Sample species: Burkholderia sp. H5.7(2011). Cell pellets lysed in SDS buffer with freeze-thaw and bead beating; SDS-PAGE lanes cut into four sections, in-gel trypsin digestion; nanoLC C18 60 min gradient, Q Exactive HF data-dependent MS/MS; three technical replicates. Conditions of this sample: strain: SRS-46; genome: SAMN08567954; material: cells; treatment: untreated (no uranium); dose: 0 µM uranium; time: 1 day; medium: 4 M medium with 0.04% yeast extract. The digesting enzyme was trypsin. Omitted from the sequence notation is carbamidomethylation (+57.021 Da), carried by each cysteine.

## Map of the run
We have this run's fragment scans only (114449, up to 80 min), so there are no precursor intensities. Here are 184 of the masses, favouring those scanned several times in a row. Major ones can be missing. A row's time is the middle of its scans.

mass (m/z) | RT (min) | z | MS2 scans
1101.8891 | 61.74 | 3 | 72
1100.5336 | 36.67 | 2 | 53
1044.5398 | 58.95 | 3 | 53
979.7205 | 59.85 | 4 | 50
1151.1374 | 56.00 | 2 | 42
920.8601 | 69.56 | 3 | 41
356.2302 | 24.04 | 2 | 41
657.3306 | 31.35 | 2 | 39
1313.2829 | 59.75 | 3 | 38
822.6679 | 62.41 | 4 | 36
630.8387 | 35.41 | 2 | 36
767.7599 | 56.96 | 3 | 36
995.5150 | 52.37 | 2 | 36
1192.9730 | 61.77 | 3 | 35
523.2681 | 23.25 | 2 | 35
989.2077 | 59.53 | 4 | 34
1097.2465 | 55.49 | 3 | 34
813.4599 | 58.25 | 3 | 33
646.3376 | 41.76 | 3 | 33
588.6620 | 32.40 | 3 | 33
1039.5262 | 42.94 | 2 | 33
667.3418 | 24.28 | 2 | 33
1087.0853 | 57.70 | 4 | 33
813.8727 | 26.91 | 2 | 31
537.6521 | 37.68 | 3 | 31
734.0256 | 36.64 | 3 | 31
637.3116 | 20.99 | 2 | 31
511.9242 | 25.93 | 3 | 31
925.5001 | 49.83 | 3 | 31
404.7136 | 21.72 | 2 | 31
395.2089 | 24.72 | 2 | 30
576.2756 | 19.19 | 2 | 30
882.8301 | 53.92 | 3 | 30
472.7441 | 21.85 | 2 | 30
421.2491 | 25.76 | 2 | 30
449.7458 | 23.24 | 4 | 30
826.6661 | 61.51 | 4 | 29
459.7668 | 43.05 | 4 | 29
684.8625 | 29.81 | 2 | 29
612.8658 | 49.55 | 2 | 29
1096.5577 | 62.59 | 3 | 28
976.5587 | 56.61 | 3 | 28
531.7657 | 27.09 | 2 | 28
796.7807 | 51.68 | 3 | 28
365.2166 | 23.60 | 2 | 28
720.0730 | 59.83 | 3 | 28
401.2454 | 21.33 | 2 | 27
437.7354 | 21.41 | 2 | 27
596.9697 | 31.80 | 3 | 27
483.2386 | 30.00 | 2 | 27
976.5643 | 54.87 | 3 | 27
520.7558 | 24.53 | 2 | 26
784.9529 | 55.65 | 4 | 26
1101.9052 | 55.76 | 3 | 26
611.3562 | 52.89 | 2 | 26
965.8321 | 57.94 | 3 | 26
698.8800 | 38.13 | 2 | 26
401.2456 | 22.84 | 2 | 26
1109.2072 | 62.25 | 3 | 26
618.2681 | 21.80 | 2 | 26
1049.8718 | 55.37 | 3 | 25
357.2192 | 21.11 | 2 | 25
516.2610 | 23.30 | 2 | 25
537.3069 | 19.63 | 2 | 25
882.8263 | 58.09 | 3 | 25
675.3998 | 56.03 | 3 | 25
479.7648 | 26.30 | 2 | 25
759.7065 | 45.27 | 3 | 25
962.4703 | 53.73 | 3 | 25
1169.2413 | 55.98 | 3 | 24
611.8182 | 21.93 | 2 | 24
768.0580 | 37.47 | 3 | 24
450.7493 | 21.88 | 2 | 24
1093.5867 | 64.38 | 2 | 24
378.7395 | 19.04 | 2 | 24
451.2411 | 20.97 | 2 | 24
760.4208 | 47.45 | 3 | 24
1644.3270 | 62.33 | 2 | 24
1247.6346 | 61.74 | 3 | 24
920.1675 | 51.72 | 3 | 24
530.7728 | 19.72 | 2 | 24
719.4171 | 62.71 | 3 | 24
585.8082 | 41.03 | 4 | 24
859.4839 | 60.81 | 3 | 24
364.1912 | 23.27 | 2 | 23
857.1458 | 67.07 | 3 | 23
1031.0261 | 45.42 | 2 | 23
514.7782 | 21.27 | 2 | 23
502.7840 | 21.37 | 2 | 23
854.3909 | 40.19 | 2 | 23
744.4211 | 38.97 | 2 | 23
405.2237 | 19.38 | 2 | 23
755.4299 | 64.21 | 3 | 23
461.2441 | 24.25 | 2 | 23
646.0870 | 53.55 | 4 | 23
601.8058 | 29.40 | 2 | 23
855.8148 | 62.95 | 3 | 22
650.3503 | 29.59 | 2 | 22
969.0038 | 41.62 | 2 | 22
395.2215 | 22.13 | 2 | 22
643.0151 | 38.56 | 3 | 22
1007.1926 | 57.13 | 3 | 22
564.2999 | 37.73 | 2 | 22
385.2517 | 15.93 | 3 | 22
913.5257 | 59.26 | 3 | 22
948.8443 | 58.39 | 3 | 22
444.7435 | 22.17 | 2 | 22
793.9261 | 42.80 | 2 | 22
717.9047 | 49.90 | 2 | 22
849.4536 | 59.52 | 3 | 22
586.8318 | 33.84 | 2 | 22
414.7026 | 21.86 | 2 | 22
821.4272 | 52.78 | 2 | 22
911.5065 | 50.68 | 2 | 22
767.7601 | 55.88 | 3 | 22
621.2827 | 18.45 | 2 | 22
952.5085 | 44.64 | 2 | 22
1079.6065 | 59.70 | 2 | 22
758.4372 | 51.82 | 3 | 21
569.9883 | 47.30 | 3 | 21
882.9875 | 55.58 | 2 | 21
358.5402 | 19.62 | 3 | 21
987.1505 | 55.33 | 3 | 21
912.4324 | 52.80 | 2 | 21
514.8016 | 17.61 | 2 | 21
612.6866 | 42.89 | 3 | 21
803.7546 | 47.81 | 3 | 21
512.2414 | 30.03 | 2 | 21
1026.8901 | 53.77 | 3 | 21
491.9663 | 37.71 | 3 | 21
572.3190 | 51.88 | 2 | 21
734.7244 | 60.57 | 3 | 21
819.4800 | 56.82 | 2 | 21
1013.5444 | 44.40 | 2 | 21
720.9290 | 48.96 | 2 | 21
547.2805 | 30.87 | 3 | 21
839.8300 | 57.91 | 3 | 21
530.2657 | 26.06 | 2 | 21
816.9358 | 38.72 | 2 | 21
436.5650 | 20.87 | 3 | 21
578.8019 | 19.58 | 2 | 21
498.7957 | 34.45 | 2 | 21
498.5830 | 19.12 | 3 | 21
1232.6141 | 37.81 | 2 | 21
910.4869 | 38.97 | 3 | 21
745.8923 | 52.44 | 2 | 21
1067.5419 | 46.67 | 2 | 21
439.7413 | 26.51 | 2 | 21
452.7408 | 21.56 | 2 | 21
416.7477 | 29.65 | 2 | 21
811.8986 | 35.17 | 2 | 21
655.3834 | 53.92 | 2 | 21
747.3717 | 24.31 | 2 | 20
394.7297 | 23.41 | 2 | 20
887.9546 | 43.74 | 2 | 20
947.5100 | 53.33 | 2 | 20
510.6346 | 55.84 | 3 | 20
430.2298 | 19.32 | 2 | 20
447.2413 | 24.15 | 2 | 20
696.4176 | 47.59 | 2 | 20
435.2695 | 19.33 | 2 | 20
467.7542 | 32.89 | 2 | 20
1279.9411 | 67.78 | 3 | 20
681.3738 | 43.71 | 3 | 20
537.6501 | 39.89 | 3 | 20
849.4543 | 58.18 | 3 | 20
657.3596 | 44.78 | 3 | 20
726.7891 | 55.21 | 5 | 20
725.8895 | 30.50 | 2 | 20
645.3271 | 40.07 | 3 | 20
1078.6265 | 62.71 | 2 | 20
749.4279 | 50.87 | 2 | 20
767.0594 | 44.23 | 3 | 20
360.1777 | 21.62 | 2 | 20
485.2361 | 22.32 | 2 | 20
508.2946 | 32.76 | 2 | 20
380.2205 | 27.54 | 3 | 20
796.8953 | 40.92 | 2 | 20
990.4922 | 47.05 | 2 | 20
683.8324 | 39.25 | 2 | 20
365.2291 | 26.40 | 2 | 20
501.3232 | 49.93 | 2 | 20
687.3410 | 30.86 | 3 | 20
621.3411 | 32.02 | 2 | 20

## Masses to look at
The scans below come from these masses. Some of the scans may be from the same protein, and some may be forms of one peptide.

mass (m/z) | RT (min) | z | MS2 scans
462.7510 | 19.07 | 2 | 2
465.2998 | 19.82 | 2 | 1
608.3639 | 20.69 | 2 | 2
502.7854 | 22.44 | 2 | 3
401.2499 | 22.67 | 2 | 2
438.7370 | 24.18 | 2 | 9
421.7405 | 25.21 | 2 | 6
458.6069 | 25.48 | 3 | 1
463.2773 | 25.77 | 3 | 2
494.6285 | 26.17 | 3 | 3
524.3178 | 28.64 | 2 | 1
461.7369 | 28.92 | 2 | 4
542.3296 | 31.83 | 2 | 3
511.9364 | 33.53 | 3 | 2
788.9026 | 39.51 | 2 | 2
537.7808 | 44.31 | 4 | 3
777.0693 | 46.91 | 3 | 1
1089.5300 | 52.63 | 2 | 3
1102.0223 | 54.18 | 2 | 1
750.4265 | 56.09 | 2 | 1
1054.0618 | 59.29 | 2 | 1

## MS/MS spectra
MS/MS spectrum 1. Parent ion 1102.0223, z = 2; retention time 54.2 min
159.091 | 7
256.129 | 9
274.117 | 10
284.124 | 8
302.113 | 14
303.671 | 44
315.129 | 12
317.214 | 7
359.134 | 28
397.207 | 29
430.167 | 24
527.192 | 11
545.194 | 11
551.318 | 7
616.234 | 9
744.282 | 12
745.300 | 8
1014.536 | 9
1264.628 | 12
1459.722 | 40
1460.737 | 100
Ranking:
1) DWGADAQPVYSALYDAYVAK, probability 0.45
2) DWGADAQPVYSAIYDAYVAK, probability 0.45
Mass alone cannot separate the I and L versions.
Peak assignments (top candidate): 317.214 (y3) | 551.318 (y5) | 1459.722 (y13) | 302.113 (b2) | 359.134 (b3) | 430.167 (b4) | 545.194 (b5) | 616.234 (b6) | 744.282 (b7) | 527.192 (b5-18) | 274.117 (a2) | 315.129 (DAQ internal) | 159.091 (imm W)

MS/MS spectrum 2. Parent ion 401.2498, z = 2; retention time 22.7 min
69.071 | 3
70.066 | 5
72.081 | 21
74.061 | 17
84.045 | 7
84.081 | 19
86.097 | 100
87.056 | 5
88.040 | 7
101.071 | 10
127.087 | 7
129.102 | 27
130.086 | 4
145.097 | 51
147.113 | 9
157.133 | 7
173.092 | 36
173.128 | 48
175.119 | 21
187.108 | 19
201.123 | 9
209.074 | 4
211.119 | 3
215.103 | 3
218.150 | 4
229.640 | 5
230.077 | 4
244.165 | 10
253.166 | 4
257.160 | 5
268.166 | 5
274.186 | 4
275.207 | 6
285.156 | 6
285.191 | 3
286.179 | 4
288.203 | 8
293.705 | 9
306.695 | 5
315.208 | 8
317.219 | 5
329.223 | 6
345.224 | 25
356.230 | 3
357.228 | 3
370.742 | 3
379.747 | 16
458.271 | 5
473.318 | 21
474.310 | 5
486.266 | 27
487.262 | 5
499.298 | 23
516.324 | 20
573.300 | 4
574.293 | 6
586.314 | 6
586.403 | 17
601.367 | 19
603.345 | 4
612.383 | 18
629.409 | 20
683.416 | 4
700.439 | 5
Ranking:
1) TAIK(carb)AVR, probability 0.90
Peak assignments: 175.119 (y1) | 274.186 (y2) | 345.224 (y3) | 516.324 (y4) | 629.409 (y5) | 315.208 (y5^2) | 700.439 (y6) | 173.092 (b2) | 286.179 (b3) | 257.160 (y2-17) | 499.298 (y4-17) | 612.383 (y5-17) | 306.695 (y5-17^2) | 683.416 (y6-17) | 268.166 (b3-18) | 74.061 (a1) | 145.097 (a2) | 285.191 (IK(carb) internal) | 356.230 (AIK(carb) internal) | 72.081 (imm V) | 86.097 (imm L/I)

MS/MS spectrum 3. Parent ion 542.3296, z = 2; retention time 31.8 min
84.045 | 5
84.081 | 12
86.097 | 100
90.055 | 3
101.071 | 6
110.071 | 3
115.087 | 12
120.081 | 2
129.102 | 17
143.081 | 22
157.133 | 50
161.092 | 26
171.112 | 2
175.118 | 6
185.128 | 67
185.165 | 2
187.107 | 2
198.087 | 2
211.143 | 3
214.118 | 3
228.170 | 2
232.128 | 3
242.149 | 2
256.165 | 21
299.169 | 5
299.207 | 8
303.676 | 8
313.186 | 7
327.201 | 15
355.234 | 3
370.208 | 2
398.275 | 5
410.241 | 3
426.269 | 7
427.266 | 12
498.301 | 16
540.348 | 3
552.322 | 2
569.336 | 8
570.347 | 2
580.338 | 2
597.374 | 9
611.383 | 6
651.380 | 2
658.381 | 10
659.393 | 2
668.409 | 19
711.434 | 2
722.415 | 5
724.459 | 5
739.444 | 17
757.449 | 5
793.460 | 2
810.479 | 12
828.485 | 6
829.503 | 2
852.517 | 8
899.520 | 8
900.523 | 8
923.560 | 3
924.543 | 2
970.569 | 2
Ranking:
1) LAAAVKGLQAAA, probability 0.99
Peak assignments: 90.055 (y1) | 161.092 (y2) | 232.128 (y3) | 658.381 (y7) | 757.449 (y8) | 828.485 (y9) | 899.520 (y10) | 970.569 (y11) | 185.128 (b2) | 256.165 (b3) | 327.201 (b4) | 426.269 (b5) | 611.383 (b7) | 724.459 (b8) | 852.517 (b9) | 923.560 (b10) | 143.081 (y2-18) | 214.118 (y3-18) | 157.133 (a2) | 228.170 (a3) | 299.207 (a4) | 398.275 (a5) | 171.112 (AV internal) | 242.149 (LQ internal) | 299.169 (GLQ internal) | 313.186 (LQA internal) | 370.208 (GLQA internal) | 427.266 (KGLQ internal) | 84.045 (imm Q-17) | 84.081 (imm K-17) | 86.097 (imm L/I) | 101.071 (imm Q) | 900.523 (y10 iso1)

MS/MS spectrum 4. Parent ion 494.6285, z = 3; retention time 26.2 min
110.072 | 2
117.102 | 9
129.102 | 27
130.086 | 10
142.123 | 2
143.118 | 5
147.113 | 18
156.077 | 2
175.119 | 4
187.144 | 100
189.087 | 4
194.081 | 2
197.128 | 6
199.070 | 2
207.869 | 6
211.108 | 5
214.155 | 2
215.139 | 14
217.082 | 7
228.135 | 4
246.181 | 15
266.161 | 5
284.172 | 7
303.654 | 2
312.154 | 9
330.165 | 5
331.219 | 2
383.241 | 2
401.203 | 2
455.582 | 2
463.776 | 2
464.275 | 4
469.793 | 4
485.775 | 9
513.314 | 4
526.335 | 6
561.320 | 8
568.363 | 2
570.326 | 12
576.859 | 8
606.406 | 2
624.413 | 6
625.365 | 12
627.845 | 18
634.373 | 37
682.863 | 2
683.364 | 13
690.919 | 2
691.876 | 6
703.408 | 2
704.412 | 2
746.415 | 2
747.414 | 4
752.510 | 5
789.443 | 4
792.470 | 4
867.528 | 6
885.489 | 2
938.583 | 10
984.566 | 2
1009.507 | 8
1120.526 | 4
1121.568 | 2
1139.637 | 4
Ranking:
1) TIDTIADKKIVHK, probability 0.99
Peak assignments: 147.113 (y1) | 284.172 (y2) | 383.241 (y3) | 624.413 (y5) | 752.510 (y6) | 938.583 (y8) | 469.793 (y8^2) | 526.335 (y9^2) | 576.859 (y10^2) | 634.373 (y11^2) | 690.919 (y12^2) | 215.139 (b2) | 330.165 (b3) | 129.102 (y1-18) | 130.086 (y1-17) | 266.161 (y2-18) | 625.365 (y11-18^2) | 197.128 (b2-18) | 312.154 (b3-18) | 187.144 (a2) | 189.087 (DT-28 internal) | 199.070 (DT-18 internal) | 217.082 (DT internal) | 401.203 (DTIA internal) | 110.072 (imm H)

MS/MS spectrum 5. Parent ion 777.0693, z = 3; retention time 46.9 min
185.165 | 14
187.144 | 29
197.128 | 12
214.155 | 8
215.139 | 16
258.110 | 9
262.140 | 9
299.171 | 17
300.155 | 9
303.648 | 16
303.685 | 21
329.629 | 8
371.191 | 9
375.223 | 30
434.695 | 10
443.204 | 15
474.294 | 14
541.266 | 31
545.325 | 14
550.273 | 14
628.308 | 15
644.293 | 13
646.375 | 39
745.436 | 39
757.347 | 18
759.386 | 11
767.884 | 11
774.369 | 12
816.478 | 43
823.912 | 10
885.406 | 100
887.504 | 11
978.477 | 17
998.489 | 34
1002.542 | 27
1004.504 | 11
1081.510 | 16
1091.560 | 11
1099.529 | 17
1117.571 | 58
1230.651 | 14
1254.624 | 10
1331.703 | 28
Ranking:
1) QREVDEQITLDDAAVTAVIDK, probability 0.99
Peak assignments: 262.140 (y2) | 375.223 (y3) | 474.294 (y4) | 545.325 (y5) | 646.375 (y6) | 745.436 (y7) | 816.478 (y8) | 887.504 (y9) | 1002.542 (y10) | 1117.571 (y11) | 1230.651 (y12) | 1331.703 (y13) | 628.308 (b5) | 757.347 (b6) | 885.406 (b7) | 443.204 (b7^2) | 998.489 (b8) | 1099.529 (b9) | 550.273 (b9^2) | 434.695 (b7-17^2) | 1081.510 (b9-18) | 541.266 (b9-18^2) | 187.144 (IT-28 internal) | 197.128 (IT-18 internal) | 215.139 (IT internal) | 258.110 (EQ internal) | 371.191 (EQI internal)

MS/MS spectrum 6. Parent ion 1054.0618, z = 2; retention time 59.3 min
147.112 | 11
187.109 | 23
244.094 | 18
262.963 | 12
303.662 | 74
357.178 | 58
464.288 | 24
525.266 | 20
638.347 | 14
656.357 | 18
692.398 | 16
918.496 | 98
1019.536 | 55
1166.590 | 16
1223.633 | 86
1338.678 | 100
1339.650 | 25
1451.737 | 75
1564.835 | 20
Ranking:
1) SVLDQLLDGFTPEEVGFLK, probability 0.99
Peak assignments: 147.112 (y1) | 464.288 (y4) | 692.398 (y6) | 918.496 (y8) | 1019.536 (y9) | 1166.590 (y10) | 1223.633 (y11) | 1338.678 (y12) | 1451.737 (y13) | 1564.835 (y14) | 187.109 (b2) | 656.357 (b6) | 525.266 (b5-18) | 638.347 (b6-18) | 244.094 (DQ internal) | 357.178 (LDQ internal)

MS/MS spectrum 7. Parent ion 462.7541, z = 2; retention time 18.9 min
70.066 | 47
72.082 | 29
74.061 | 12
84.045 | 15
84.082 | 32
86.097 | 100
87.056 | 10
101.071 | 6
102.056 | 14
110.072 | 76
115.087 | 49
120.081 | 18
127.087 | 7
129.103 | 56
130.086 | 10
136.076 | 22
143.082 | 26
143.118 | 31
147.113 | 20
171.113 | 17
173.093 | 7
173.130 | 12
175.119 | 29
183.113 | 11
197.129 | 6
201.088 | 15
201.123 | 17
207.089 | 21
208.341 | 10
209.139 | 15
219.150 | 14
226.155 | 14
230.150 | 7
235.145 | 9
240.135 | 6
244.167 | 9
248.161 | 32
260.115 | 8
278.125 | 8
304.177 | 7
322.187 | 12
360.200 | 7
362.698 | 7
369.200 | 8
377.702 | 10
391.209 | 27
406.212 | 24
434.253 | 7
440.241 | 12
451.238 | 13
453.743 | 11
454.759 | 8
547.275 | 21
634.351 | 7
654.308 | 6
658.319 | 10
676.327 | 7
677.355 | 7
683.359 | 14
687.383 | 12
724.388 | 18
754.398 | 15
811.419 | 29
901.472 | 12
Ranking: unassigned

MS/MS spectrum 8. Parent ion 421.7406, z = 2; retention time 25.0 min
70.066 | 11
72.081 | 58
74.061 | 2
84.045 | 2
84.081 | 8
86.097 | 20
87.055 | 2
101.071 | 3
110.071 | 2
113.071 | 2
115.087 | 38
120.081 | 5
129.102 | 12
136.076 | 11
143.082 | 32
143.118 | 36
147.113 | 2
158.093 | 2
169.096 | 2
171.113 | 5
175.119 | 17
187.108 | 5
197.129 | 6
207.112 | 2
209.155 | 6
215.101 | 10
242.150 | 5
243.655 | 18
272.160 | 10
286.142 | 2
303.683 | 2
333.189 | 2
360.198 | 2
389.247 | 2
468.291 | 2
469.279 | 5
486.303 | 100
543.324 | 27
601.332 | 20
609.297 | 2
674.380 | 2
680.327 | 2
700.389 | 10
Ranking:
1) AAVDPTLR, probability 0.99
Peak assignments: 175.119 (y1) | 389.247 (y3) | 486.303 (y4) | 243.655 (y4^2) | 601.332 (y5) | 143.082 (b2) | 242.150 (b3) | 158.093 (y1-17) | 468.291 (y4-18) | 469.279 (y4-17) | 115.087 (a2) | 143.118 (AV-28 internal) | 171.113 (AV internal) | 187.108 (VD-28 internal) | 215.101 (VD internal) | 286.142 (AVD internal) | 70.066 (imm P) | 72.081 (imm V) | 74.061 (imm T) | 86.097 (imm L/I)

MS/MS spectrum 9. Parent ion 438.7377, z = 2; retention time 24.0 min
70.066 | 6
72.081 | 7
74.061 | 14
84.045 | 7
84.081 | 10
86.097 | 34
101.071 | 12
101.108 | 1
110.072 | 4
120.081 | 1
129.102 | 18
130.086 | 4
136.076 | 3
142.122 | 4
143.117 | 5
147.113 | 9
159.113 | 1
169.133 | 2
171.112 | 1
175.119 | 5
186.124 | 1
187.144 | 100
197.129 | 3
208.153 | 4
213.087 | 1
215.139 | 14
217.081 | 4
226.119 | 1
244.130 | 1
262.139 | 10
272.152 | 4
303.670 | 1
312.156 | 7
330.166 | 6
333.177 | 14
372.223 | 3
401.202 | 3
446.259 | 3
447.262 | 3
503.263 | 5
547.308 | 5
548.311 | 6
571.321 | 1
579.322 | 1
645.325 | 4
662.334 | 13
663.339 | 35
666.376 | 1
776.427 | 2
Relative to scan 4, the neutral mass is about 605.40 Da lighter. Recurring here: that scan's b2, b3 and y1. Shifted by that mass: scan 4's y8 to 333.177 (y3 here).
Ranking:
1) TIDTIADK, probability 0.99
Peak assignments: 147.113 (y1) | 262.139 (y2) | 333.177 (y3) | 446.259 (y4) | 547.308 (y5) | 662.334 (y6) | 215.139 (b2) | 330.166 (b3) | 129.102 (y1-18) | 130.086 (y1-17) | 244.130 (y2-18) | 197.129 (b2-18) | 312.156 (b3-18) | 74.061 (a1) | 187.144 (a2) | 217.081 (DT internal) | 401.202 (DTIA internal) | 84.081 (imm K-17) | 86.097 (imm L/I) | 101.108 (imm K)

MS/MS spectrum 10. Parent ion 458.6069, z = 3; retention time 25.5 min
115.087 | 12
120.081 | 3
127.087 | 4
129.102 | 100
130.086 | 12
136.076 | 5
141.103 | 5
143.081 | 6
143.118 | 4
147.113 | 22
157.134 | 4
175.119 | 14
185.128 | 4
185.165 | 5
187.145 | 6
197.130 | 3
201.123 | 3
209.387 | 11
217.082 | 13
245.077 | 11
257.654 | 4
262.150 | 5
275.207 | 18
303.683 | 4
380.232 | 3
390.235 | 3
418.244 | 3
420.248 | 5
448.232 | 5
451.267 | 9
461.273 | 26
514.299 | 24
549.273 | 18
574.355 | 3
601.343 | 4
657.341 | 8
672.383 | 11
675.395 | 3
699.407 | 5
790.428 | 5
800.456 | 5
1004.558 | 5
Ranking:
1) AAVKTIDTIADKK, probability 0.99
Peak assignments: 147.113 (y1) | 275.207 (y2) | 390.235 (y3) | 461.273 (y4) | 574.355 (y5) | 675.395 (y6) | 790.428 (y7) | 1004.558 (y9) | 143.081 (b2) | 699.407 (b7) | 800.456 (b8) | 129.102 (y1-18) | 130.086 (y1-17) | 115.087 (a2)

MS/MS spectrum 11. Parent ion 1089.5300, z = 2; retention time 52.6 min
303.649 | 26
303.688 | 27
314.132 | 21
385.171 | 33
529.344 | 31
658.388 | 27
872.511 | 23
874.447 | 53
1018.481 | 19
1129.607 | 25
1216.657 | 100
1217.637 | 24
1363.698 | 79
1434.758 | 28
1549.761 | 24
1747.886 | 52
Ranking:
1) ESVDPTDAFSEQTLELLQR, probability 0.99
Peak assignments: 529.344 (y4) | 658.388 (y5) | 872.511 (y7) | 1129.607 (y9) | 1216.657 (y10) | 1363.698 (y11) | 1434.758 (y12) | 1549.761 (y13) | 1747.886 (y15) | 874.447 (y15^2) | 314.132 (DPT internal) | 385.171 (PTDA internal)

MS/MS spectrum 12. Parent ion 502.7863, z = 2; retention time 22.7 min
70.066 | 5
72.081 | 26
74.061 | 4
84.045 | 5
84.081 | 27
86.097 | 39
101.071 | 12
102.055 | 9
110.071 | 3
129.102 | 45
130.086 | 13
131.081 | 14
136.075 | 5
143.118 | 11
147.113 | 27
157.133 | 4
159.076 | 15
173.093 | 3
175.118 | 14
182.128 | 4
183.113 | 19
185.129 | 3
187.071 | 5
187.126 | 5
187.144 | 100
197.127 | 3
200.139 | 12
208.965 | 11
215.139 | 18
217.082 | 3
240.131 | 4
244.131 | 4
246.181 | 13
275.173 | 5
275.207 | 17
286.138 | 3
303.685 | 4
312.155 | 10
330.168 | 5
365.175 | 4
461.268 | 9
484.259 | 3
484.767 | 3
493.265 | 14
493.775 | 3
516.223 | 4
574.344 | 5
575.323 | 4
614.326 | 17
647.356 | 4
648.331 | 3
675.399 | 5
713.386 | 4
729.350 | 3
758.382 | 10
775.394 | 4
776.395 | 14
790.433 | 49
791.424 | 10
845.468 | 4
Relative to scan 9, the neutral mass is about 128.10 Da heavier. The peaks in common include that scan's b2, b3 and y1. Shifted by that mass: scan 9's y3 to 461.268 (y4 here), y5 to 675.399 (y6 here), y6 to 790.433 (y7 here).
Ranking:
1) TIDTIADKK, probability 0.99
Peak assignments: 147.113 (y1) | 275.207 (y2) | 461.268 (y4) | 675.399 (y6) | 790.433 (y7) | 215.139 (b2) | 330.168 (b3) | 129.102 (y1-18) | 130.086 (y1-17) | 197.127 (b2-18) | 312.155 (b3-18) | 74.061 (a1) | 187.144 (a2) | 493.775 (p-18^2) | 157.133 (IA-28 internal) | 159.076 (AD-28 internal) | 185.129 (IA internal) | 187.071 (AD internal) | 217.082 (DT internal) | 244.131 (DK internal) | 84.081 (imm K-17) | 86.097 (imm L/I)

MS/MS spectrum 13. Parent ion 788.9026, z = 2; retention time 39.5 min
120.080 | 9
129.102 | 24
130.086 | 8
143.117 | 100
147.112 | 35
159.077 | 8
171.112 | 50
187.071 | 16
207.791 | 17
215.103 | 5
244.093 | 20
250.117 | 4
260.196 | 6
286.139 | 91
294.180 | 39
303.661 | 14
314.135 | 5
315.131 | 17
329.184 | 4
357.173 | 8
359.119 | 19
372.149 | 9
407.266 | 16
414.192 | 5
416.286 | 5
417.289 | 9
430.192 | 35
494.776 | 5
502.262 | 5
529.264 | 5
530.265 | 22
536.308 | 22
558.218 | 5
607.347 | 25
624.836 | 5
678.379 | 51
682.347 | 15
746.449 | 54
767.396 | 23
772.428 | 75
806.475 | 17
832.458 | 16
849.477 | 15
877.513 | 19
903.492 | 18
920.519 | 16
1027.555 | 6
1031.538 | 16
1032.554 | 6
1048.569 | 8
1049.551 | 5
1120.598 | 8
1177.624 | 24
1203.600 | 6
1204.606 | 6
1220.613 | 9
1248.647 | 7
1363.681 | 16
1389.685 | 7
Ranking:
1) AVDAGDQAK(carb)AAELFK, probability 0.90
Peak assignments: 147.112 (y1) | 294.180 (y2) | 407.266 (y3) | 536.308 (y4) | 607.347 (y5) | 678.379 (y6) | 849.477 (y7) | 920.519 (y8) | 1048.569 (y9) | 1220.613 (y11) | 171.112 (b2) | 286.139 (b3) | 357.173 (b4) | 414.192 (b5) | 129.102 (y1-18) | 130.086 (y1-17) | 832.458 (y7-17) | 903.492 (y8-17) | 1031.538 (y9-17) | 1203.600 (y11-17) | 1389.685 (y13-17) | 143.117 (a2) | 159.077 (DA-28 internal) | 187.071 (DA internal) | 215.103 (VD internal) | 244.093 (DQ internal) | 315.131 (DQA internal) | 359.119 (DAGD internal) | 372.149 (AGDQ internal) | 120.080 (imm F) | 1204.606 (y11-17 iso1)

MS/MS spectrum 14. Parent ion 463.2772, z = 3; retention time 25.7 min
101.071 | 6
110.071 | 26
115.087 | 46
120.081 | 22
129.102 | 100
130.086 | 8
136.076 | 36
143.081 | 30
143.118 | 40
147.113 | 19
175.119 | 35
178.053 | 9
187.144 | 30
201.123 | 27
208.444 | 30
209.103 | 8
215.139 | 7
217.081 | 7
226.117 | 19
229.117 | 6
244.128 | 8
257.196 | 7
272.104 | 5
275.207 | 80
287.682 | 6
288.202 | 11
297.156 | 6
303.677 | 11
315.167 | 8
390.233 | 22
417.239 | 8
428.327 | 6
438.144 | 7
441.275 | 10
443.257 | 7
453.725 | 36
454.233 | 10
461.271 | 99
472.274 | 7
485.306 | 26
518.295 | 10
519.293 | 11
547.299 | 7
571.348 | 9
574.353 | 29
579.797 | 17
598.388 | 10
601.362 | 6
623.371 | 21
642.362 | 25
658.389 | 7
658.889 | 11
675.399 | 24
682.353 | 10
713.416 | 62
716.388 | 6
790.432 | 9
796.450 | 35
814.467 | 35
Compared with scan 10, the neutral mass is about 14.01 Da heavier. Recurring here: scan 10's b2, y1, y2, y3, y4, y5, y6 and y7. Moved by the same mass: scan 10's b7 to 713.416, b8 to 814.467.
Ranking:
1) AAVK(me)TIDTIADKK, probability 0.85
Peak assignments: 147.113 (y1) | 275.207 (y2) | 390.233 (y3) | 461.271 (y4) | 574.353 (y5) | 287.682 (y5^2) | 675.399 (y6) | 790.432 (y7) | 623.371 (y11^2) | 658.889 (y12^2) | 143.081 (b2) | 485.306 (b5) | 598.388 (b6) | 713.416 (b7) | 814.467 (b8) | 129.102 (y1-18) | 130.086 (y1-17) | 257.196 (y2-18) | 443.257 (y4-18) | 796.450 (b8-18) | 115.087 (a2) | 187.144 (TI-28 internal) | 201.123 (ID-28 internal) | 215.139 (TI internal) | 217.081 (DT internal) | 229.117 (ID internal) | 244.128 (DK internal) | 315.167 (ADK internal) | 472.274 (K(me)TID internal)

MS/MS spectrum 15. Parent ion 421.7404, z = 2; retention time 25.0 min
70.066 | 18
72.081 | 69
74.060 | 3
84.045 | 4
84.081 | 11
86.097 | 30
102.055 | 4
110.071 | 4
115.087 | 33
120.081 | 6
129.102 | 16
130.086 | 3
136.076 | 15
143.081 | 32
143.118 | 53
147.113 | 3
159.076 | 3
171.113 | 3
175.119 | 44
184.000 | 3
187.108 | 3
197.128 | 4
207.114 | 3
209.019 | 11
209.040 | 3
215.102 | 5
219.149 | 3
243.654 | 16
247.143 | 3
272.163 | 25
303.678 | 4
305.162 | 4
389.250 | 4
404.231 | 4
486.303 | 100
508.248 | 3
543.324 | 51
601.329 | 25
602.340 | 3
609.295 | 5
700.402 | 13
Same precursor as scan 8 and at about the same time. Shared peaks include scan 8's b2, y1, y3, y4, y4^2 and y5.
Ranking:
1) AAVDPTLR, probability 0.98
Peak assignments: 175.119 (y1) | 389.250 (y3) | 486.303 (y4) | 243.654 (y4^2) | 601.329 (y5) | 700.402 (y6) | 143.081 (b2) | 115.087 (a2) | 143.118 (AV-28 internal) | 171.113 (AV internal) | 187.108 (VD-28 internal) | 215.102 (VD internal) | 70.066 (imm P) | 72.081 (imm V) | 74.060 (imm T) | 86.097 (imm L/I)

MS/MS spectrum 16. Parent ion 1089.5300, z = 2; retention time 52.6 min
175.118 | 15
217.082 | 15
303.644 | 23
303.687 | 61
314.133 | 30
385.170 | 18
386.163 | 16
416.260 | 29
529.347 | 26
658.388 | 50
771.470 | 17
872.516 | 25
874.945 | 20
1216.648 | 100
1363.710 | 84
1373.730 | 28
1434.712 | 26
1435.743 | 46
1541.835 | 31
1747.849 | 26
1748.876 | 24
The same precursor as scan 11 and at about the same time. Recurring here: that scan's y4, y5, y7, y10 and y11.
Ranking:
1) ESVDPTDAFSEQTLELLQR, probability 0.99
Peak assignments: 175.118 (y1) | 416.260 (y3) | 529.347 (y4) | 658.388 (y5) | 771.470 (y6) | 872.516 (y7) | 1216.648 (y10) | 1363.710 (y11) | 217.082 (b2) | 314.133 (DPT internal) | 385.170 (PTDA internal)

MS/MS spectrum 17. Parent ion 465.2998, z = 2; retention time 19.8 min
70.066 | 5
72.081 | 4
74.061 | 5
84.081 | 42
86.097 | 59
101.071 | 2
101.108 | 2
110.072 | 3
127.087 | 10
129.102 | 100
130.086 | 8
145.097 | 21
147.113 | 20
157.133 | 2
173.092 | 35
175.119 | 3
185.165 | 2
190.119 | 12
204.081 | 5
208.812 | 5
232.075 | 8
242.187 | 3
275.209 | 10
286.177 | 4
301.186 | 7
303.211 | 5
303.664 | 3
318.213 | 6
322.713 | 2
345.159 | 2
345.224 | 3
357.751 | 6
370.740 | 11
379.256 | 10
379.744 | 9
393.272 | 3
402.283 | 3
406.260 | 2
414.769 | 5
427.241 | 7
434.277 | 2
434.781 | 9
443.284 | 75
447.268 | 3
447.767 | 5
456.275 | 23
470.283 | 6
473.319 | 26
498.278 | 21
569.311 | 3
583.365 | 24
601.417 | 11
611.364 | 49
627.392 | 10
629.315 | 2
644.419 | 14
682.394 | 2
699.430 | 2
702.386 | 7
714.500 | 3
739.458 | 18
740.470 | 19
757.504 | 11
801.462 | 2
Against scan 2, the neutral mass is about 128.10 Da heavier. Shared peaks include that scan's b2 and b3. Shifted by that mass: scan 2's y1 to 303.211 (y2 here), y2 to 402.283 (y3 here), y3 to 473.319 (y4 here), y4 to 644.419 (y5 here), y5 to 757.504 (y6 here).
Ranking:
1) TAIK(carb)AVRK, probability 0.90
Peak assignments: 147.113 (y1) | 303.211 (y2) | 402.283 (y3) | 473.319 (y4) | 644.419 (y5) | 322.713 (y5^2) | 757.504 (y6) | 379.256 (y6^2) | 414.769 (y7^2) | 173.092 (b2) | 286.177 (b3) | 627.392 (b6) | 129.102 (y1-18) | 130.086 (y1-17) | 740.470 (y6-17) | 370.740 (y6-17^2) | 406.260 (y7-17^2) | 74.061 (a1) | 145.097 (a2) | 72.081 (imm V) | 84.081 (imm K-17) | 86.097 (imm L/I) | 101.108 (imm K)

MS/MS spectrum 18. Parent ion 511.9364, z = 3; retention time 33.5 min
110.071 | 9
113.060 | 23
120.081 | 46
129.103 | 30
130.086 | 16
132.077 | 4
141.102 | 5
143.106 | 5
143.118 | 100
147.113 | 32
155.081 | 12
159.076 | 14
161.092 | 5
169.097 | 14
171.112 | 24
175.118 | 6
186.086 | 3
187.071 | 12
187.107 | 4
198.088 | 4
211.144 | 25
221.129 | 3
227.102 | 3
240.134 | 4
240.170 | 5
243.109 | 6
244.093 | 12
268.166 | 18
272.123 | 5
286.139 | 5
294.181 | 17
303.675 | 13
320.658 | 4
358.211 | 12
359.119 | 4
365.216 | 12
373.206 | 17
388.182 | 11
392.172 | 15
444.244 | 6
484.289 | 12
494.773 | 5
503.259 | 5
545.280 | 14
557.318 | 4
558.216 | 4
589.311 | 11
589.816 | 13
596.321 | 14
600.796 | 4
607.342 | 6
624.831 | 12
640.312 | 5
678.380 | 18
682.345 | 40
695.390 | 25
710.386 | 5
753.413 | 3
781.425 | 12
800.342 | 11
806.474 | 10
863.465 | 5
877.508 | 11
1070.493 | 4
Compared with scan 13, this peptide measures about 43.00 Da lighter. The peaks in common include scan 13's b2, b3, y1, y2, y5 and y6. Shifted by that mass: scan 13's y7 to 806.474, y8 to 877.508.
Ranking:
1) AVDAGDQAKAAELFK, probability 0.99
Peak assignments: 147.113 (y1) | 294.181 (y2) | 607.342 (y5) | 678.380 (y6) | 806.474 (y7) | 877.508 (y8) | 589.311 (y11^2) | 624.831 (y12^2) | 682.345 (y13^2) | 171.112 (b2) | 286.139 (b3) | 129.103 (y1-18) | 130.086 (y1-17) | 494.773 (y9-17^2) | 143.118 (a2) | 159.076 (DA-28 internal) | 187.071 (DA internal) | 244.093 (DQ internal) | 272.123 (AAE internal) | 359.119 (DAGD internal) | 120.081 (imm F) | 589.816 (y11^2 iso1)

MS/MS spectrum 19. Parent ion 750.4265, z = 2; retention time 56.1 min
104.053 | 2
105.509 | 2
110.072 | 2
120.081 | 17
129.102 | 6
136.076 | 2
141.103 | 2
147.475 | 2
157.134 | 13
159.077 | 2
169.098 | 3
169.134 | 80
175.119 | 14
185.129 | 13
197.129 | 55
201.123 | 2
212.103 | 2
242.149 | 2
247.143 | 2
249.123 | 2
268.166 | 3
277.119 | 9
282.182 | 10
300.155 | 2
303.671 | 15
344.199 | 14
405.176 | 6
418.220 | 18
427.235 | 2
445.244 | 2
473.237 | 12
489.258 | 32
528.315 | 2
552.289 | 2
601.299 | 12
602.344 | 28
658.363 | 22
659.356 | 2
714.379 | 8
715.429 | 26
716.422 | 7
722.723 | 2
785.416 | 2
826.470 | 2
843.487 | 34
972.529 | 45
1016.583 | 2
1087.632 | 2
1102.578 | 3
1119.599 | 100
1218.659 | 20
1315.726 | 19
Ranking:
1) LAPVFEQLLAGWR, probability 0.99
Peak assignments: 175.119 (y1) | 418.220 (y3) | 489.258 (y4) | 602.344 (y5) | 715.429 (y6) | 843.487 (y7) | 972.529 (y8) | 1119.599 (y9) | 1218.659 (y10) | 1315.726 (y11) | 658.363 (y11^2) | 185.129 (b2) | 282.182 (b3) | 528.315 (b5) | 785.416 (b7) | 826.470 (y7-17) | 1102.578 (y9-17) | 157.134 (a2) | 141.103 (AP-28 internal) | 169.098 (AP internal) | 169.134 (PV-28 internal) | 197.129 (PV internal) | 242.149 (QL internal) | 247.143 (VF internal) | 249.123 (FE-28 internal) | 268.166 (APV internal) | 277.119 (FE internal) | 344.199 (PVF internal) | 405.176 (FEQ internal) | 473.237 (PVFE internal) | 601.299 (PVFEQ internal) | 714.379 (PVFEQL internal) | 120.081 (imm F)

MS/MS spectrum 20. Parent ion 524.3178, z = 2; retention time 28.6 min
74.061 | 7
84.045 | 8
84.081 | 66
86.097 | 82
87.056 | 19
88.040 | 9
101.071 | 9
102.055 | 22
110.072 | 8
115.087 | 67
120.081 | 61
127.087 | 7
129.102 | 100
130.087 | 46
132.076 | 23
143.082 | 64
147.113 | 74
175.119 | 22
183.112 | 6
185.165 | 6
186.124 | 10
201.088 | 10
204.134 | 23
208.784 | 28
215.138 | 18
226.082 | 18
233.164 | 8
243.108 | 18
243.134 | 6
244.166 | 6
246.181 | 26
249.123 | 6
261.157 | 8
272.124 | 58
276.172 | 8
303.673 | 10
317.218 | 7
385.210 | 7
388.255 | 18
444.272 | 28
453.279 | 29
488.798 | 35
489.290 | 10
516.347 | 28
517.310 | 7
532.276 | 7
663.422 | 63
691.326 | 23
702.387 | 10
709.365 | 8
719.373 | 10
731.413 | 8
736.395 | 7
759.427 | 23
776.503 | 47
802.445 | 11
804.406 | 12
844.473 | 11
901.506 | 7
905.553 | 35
Ranking:
1) AAELFKAAVK, probability 0.99
Peak assignments: 147.113 (y1) | 246.181 (y2) | 317.218 (y3) | 388.255 (y4) | 516.347 (y5) | 663.422 (y6) | 776.503 (y7) | 905.553 (y8) | 453.279 (y8^2) | 488.798 (y9^2) | 143.082 (b2) | 272.124 (b3) | 385.210 (b4) | 532.276 (b5) | 731.413 (b7) | 802.445 (b8) | 901.506 (b9) | 129.102 (y1-18) | 130.087 (y1-17) | 444.272 (y8-18^2) | 115.087 (a2) | 201.088 (AE internal) | 215.138 (EL-28 internal) | 243.134 (EL internal) | 276.172 (FK internal) | 84.045 (imm E-18) | 84.081 (imm K-17) | 86.097 (imm L/I) | 102.055 (imm E) | 120.081 (imm F)

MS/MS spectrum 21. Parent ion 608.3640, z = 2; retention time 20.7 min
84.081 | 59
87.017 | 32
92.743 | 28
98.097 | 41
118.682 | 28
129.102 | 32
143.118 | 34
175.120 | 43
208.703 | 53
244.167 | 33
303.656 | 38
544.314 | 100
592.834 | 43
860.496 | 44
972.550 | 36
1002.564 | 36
Ranking: no peptide assigned

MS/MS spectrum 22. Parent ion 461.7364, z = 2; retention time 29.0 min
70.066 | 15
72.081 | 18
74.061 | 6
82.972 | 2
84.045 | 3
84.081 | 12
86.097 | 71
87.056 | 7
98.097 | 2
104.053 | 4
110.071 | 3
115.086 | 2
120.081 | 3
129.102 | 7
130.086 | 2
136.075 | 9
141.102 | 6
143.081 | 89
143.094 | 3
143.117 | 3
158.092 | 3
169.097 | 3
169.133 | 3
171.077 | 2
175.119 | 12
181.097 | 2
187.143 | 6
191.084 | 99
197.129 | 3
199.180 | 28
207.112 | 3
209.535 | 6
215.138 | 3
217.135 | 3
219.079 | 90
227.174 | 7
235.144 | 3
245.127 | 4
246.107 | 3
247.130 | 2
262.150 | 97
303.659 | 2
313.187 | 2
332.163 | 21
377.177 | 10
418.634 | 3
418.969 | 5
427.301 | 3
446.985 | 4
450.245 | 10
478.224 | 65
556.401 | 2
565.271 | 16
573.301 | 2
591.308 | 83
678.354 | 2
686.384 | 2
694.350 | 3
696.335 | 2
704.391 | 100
Ranking: no confident match

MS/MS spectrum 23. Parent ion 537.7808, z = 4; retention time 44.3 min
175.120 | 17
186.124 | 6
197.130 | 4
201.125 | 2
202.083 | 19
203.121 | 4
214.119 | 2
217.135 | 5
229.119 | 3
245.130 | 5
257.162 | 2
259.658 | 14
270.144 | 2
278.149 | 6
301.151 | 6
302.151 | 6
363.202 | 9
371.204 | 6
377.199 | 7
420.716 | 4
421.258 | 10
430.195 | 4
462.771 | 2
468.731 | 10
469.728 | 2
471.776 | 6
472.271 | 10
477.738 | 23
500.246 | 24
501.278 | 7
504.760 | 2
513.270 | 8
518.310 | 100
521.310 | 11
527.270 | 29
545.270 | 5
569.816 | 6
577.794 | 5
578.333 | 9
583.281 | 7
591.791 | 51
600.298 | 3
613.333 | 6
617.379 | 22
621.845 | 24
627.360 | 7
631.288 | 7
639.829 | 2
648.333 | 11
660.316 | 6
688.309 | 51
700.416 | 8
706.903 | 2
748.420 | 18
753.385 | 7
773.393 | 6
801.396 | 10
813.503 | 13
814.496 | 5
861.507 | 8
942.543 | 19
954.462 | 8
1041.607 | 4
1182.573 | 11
Ranking: unidentified

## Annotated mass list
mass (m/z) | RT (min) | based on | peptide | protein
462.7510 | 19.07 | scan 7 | not assigned | -
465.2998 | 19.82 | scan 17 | TAIK(carb)AVRK | rpsT
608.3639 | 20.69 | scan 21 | not assigned | -
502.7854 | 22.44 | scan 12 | TIDTIADKK | rpsT
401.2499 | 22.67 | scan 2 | TAIK(carb)AVR | rpsT
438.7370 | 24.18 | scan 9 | TIDTIADK | rpsT
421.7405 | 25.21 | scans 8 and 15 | AAVDPTLR | Lipoprotein (A0AA88Z8P4)
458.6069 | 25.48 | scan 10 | AAVKTIDTIADKK | rpsT
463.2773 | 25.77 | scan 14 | AAVK(me)TIDTIADKK | rpsT
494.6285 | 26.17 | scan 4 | TIDTIADKKIVHK | rpsT
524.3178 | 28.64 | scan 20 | AAELFKAAVK | rpsT
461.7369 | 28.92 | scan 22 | not assigned | -
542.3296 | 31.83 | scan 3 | LAAAVKGLQAAA | rpsT
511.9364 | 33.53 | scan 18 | AVDAGDQAKAAELFK | rpsT
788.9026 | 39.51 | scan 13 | AVDAGDQAK(carb)AAELFK | rpsT
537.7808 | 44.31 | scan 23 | not assigned | -
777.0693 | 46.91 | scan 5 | QREVDEQITLDDAAVTAVIDK | Glutamyl-tRNA amidotransferase (A0AAW3N8Y8)
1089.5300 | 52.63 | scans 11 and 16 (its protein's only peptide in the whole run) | ESVDPTDAFSEQTLELLQR | IstB-like ATP binding family protein (A0AA88Z8A5) (rests on one peptide)
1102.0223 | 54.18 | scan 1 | DWGADAQPVYSALYDAYVAK (I or L uncertain) | Lipoprotein (A0AA88Z8P4)
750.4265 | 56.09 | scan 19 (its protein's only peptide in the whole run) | LAPVFEQLLAGWR | 4-deoxy-4-formamido-L-arabinose-phosphoundecaprenol deformylase (A0AAX2RM83) (rests on one peptide)
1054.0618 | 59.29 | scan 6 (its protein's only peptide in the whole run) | SVLDQLLDGFTPEEVGFLK | MarR family transcriptional regulator (A0A1B4Q1K0) (rests on one peptide)

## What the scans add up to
- Scans 1, 8 and 15: 2 peptides of Lipoprotein (DM43_5495, A0AA88Z8P4, Burkholderia cepacia). These scans cover residues 46-65 and 113-120 of its 122 residues.
- Scans 2, 3, 4, 9, 10, 12, 13, 14, 17, 18 and 20: 9 peptides of Small ribosomal subunit protein bS20 (rpsT, A0A124XY72, Burkholderia ubonensis). These scans cover residues 30-69 and 79-90 of its 90 residues.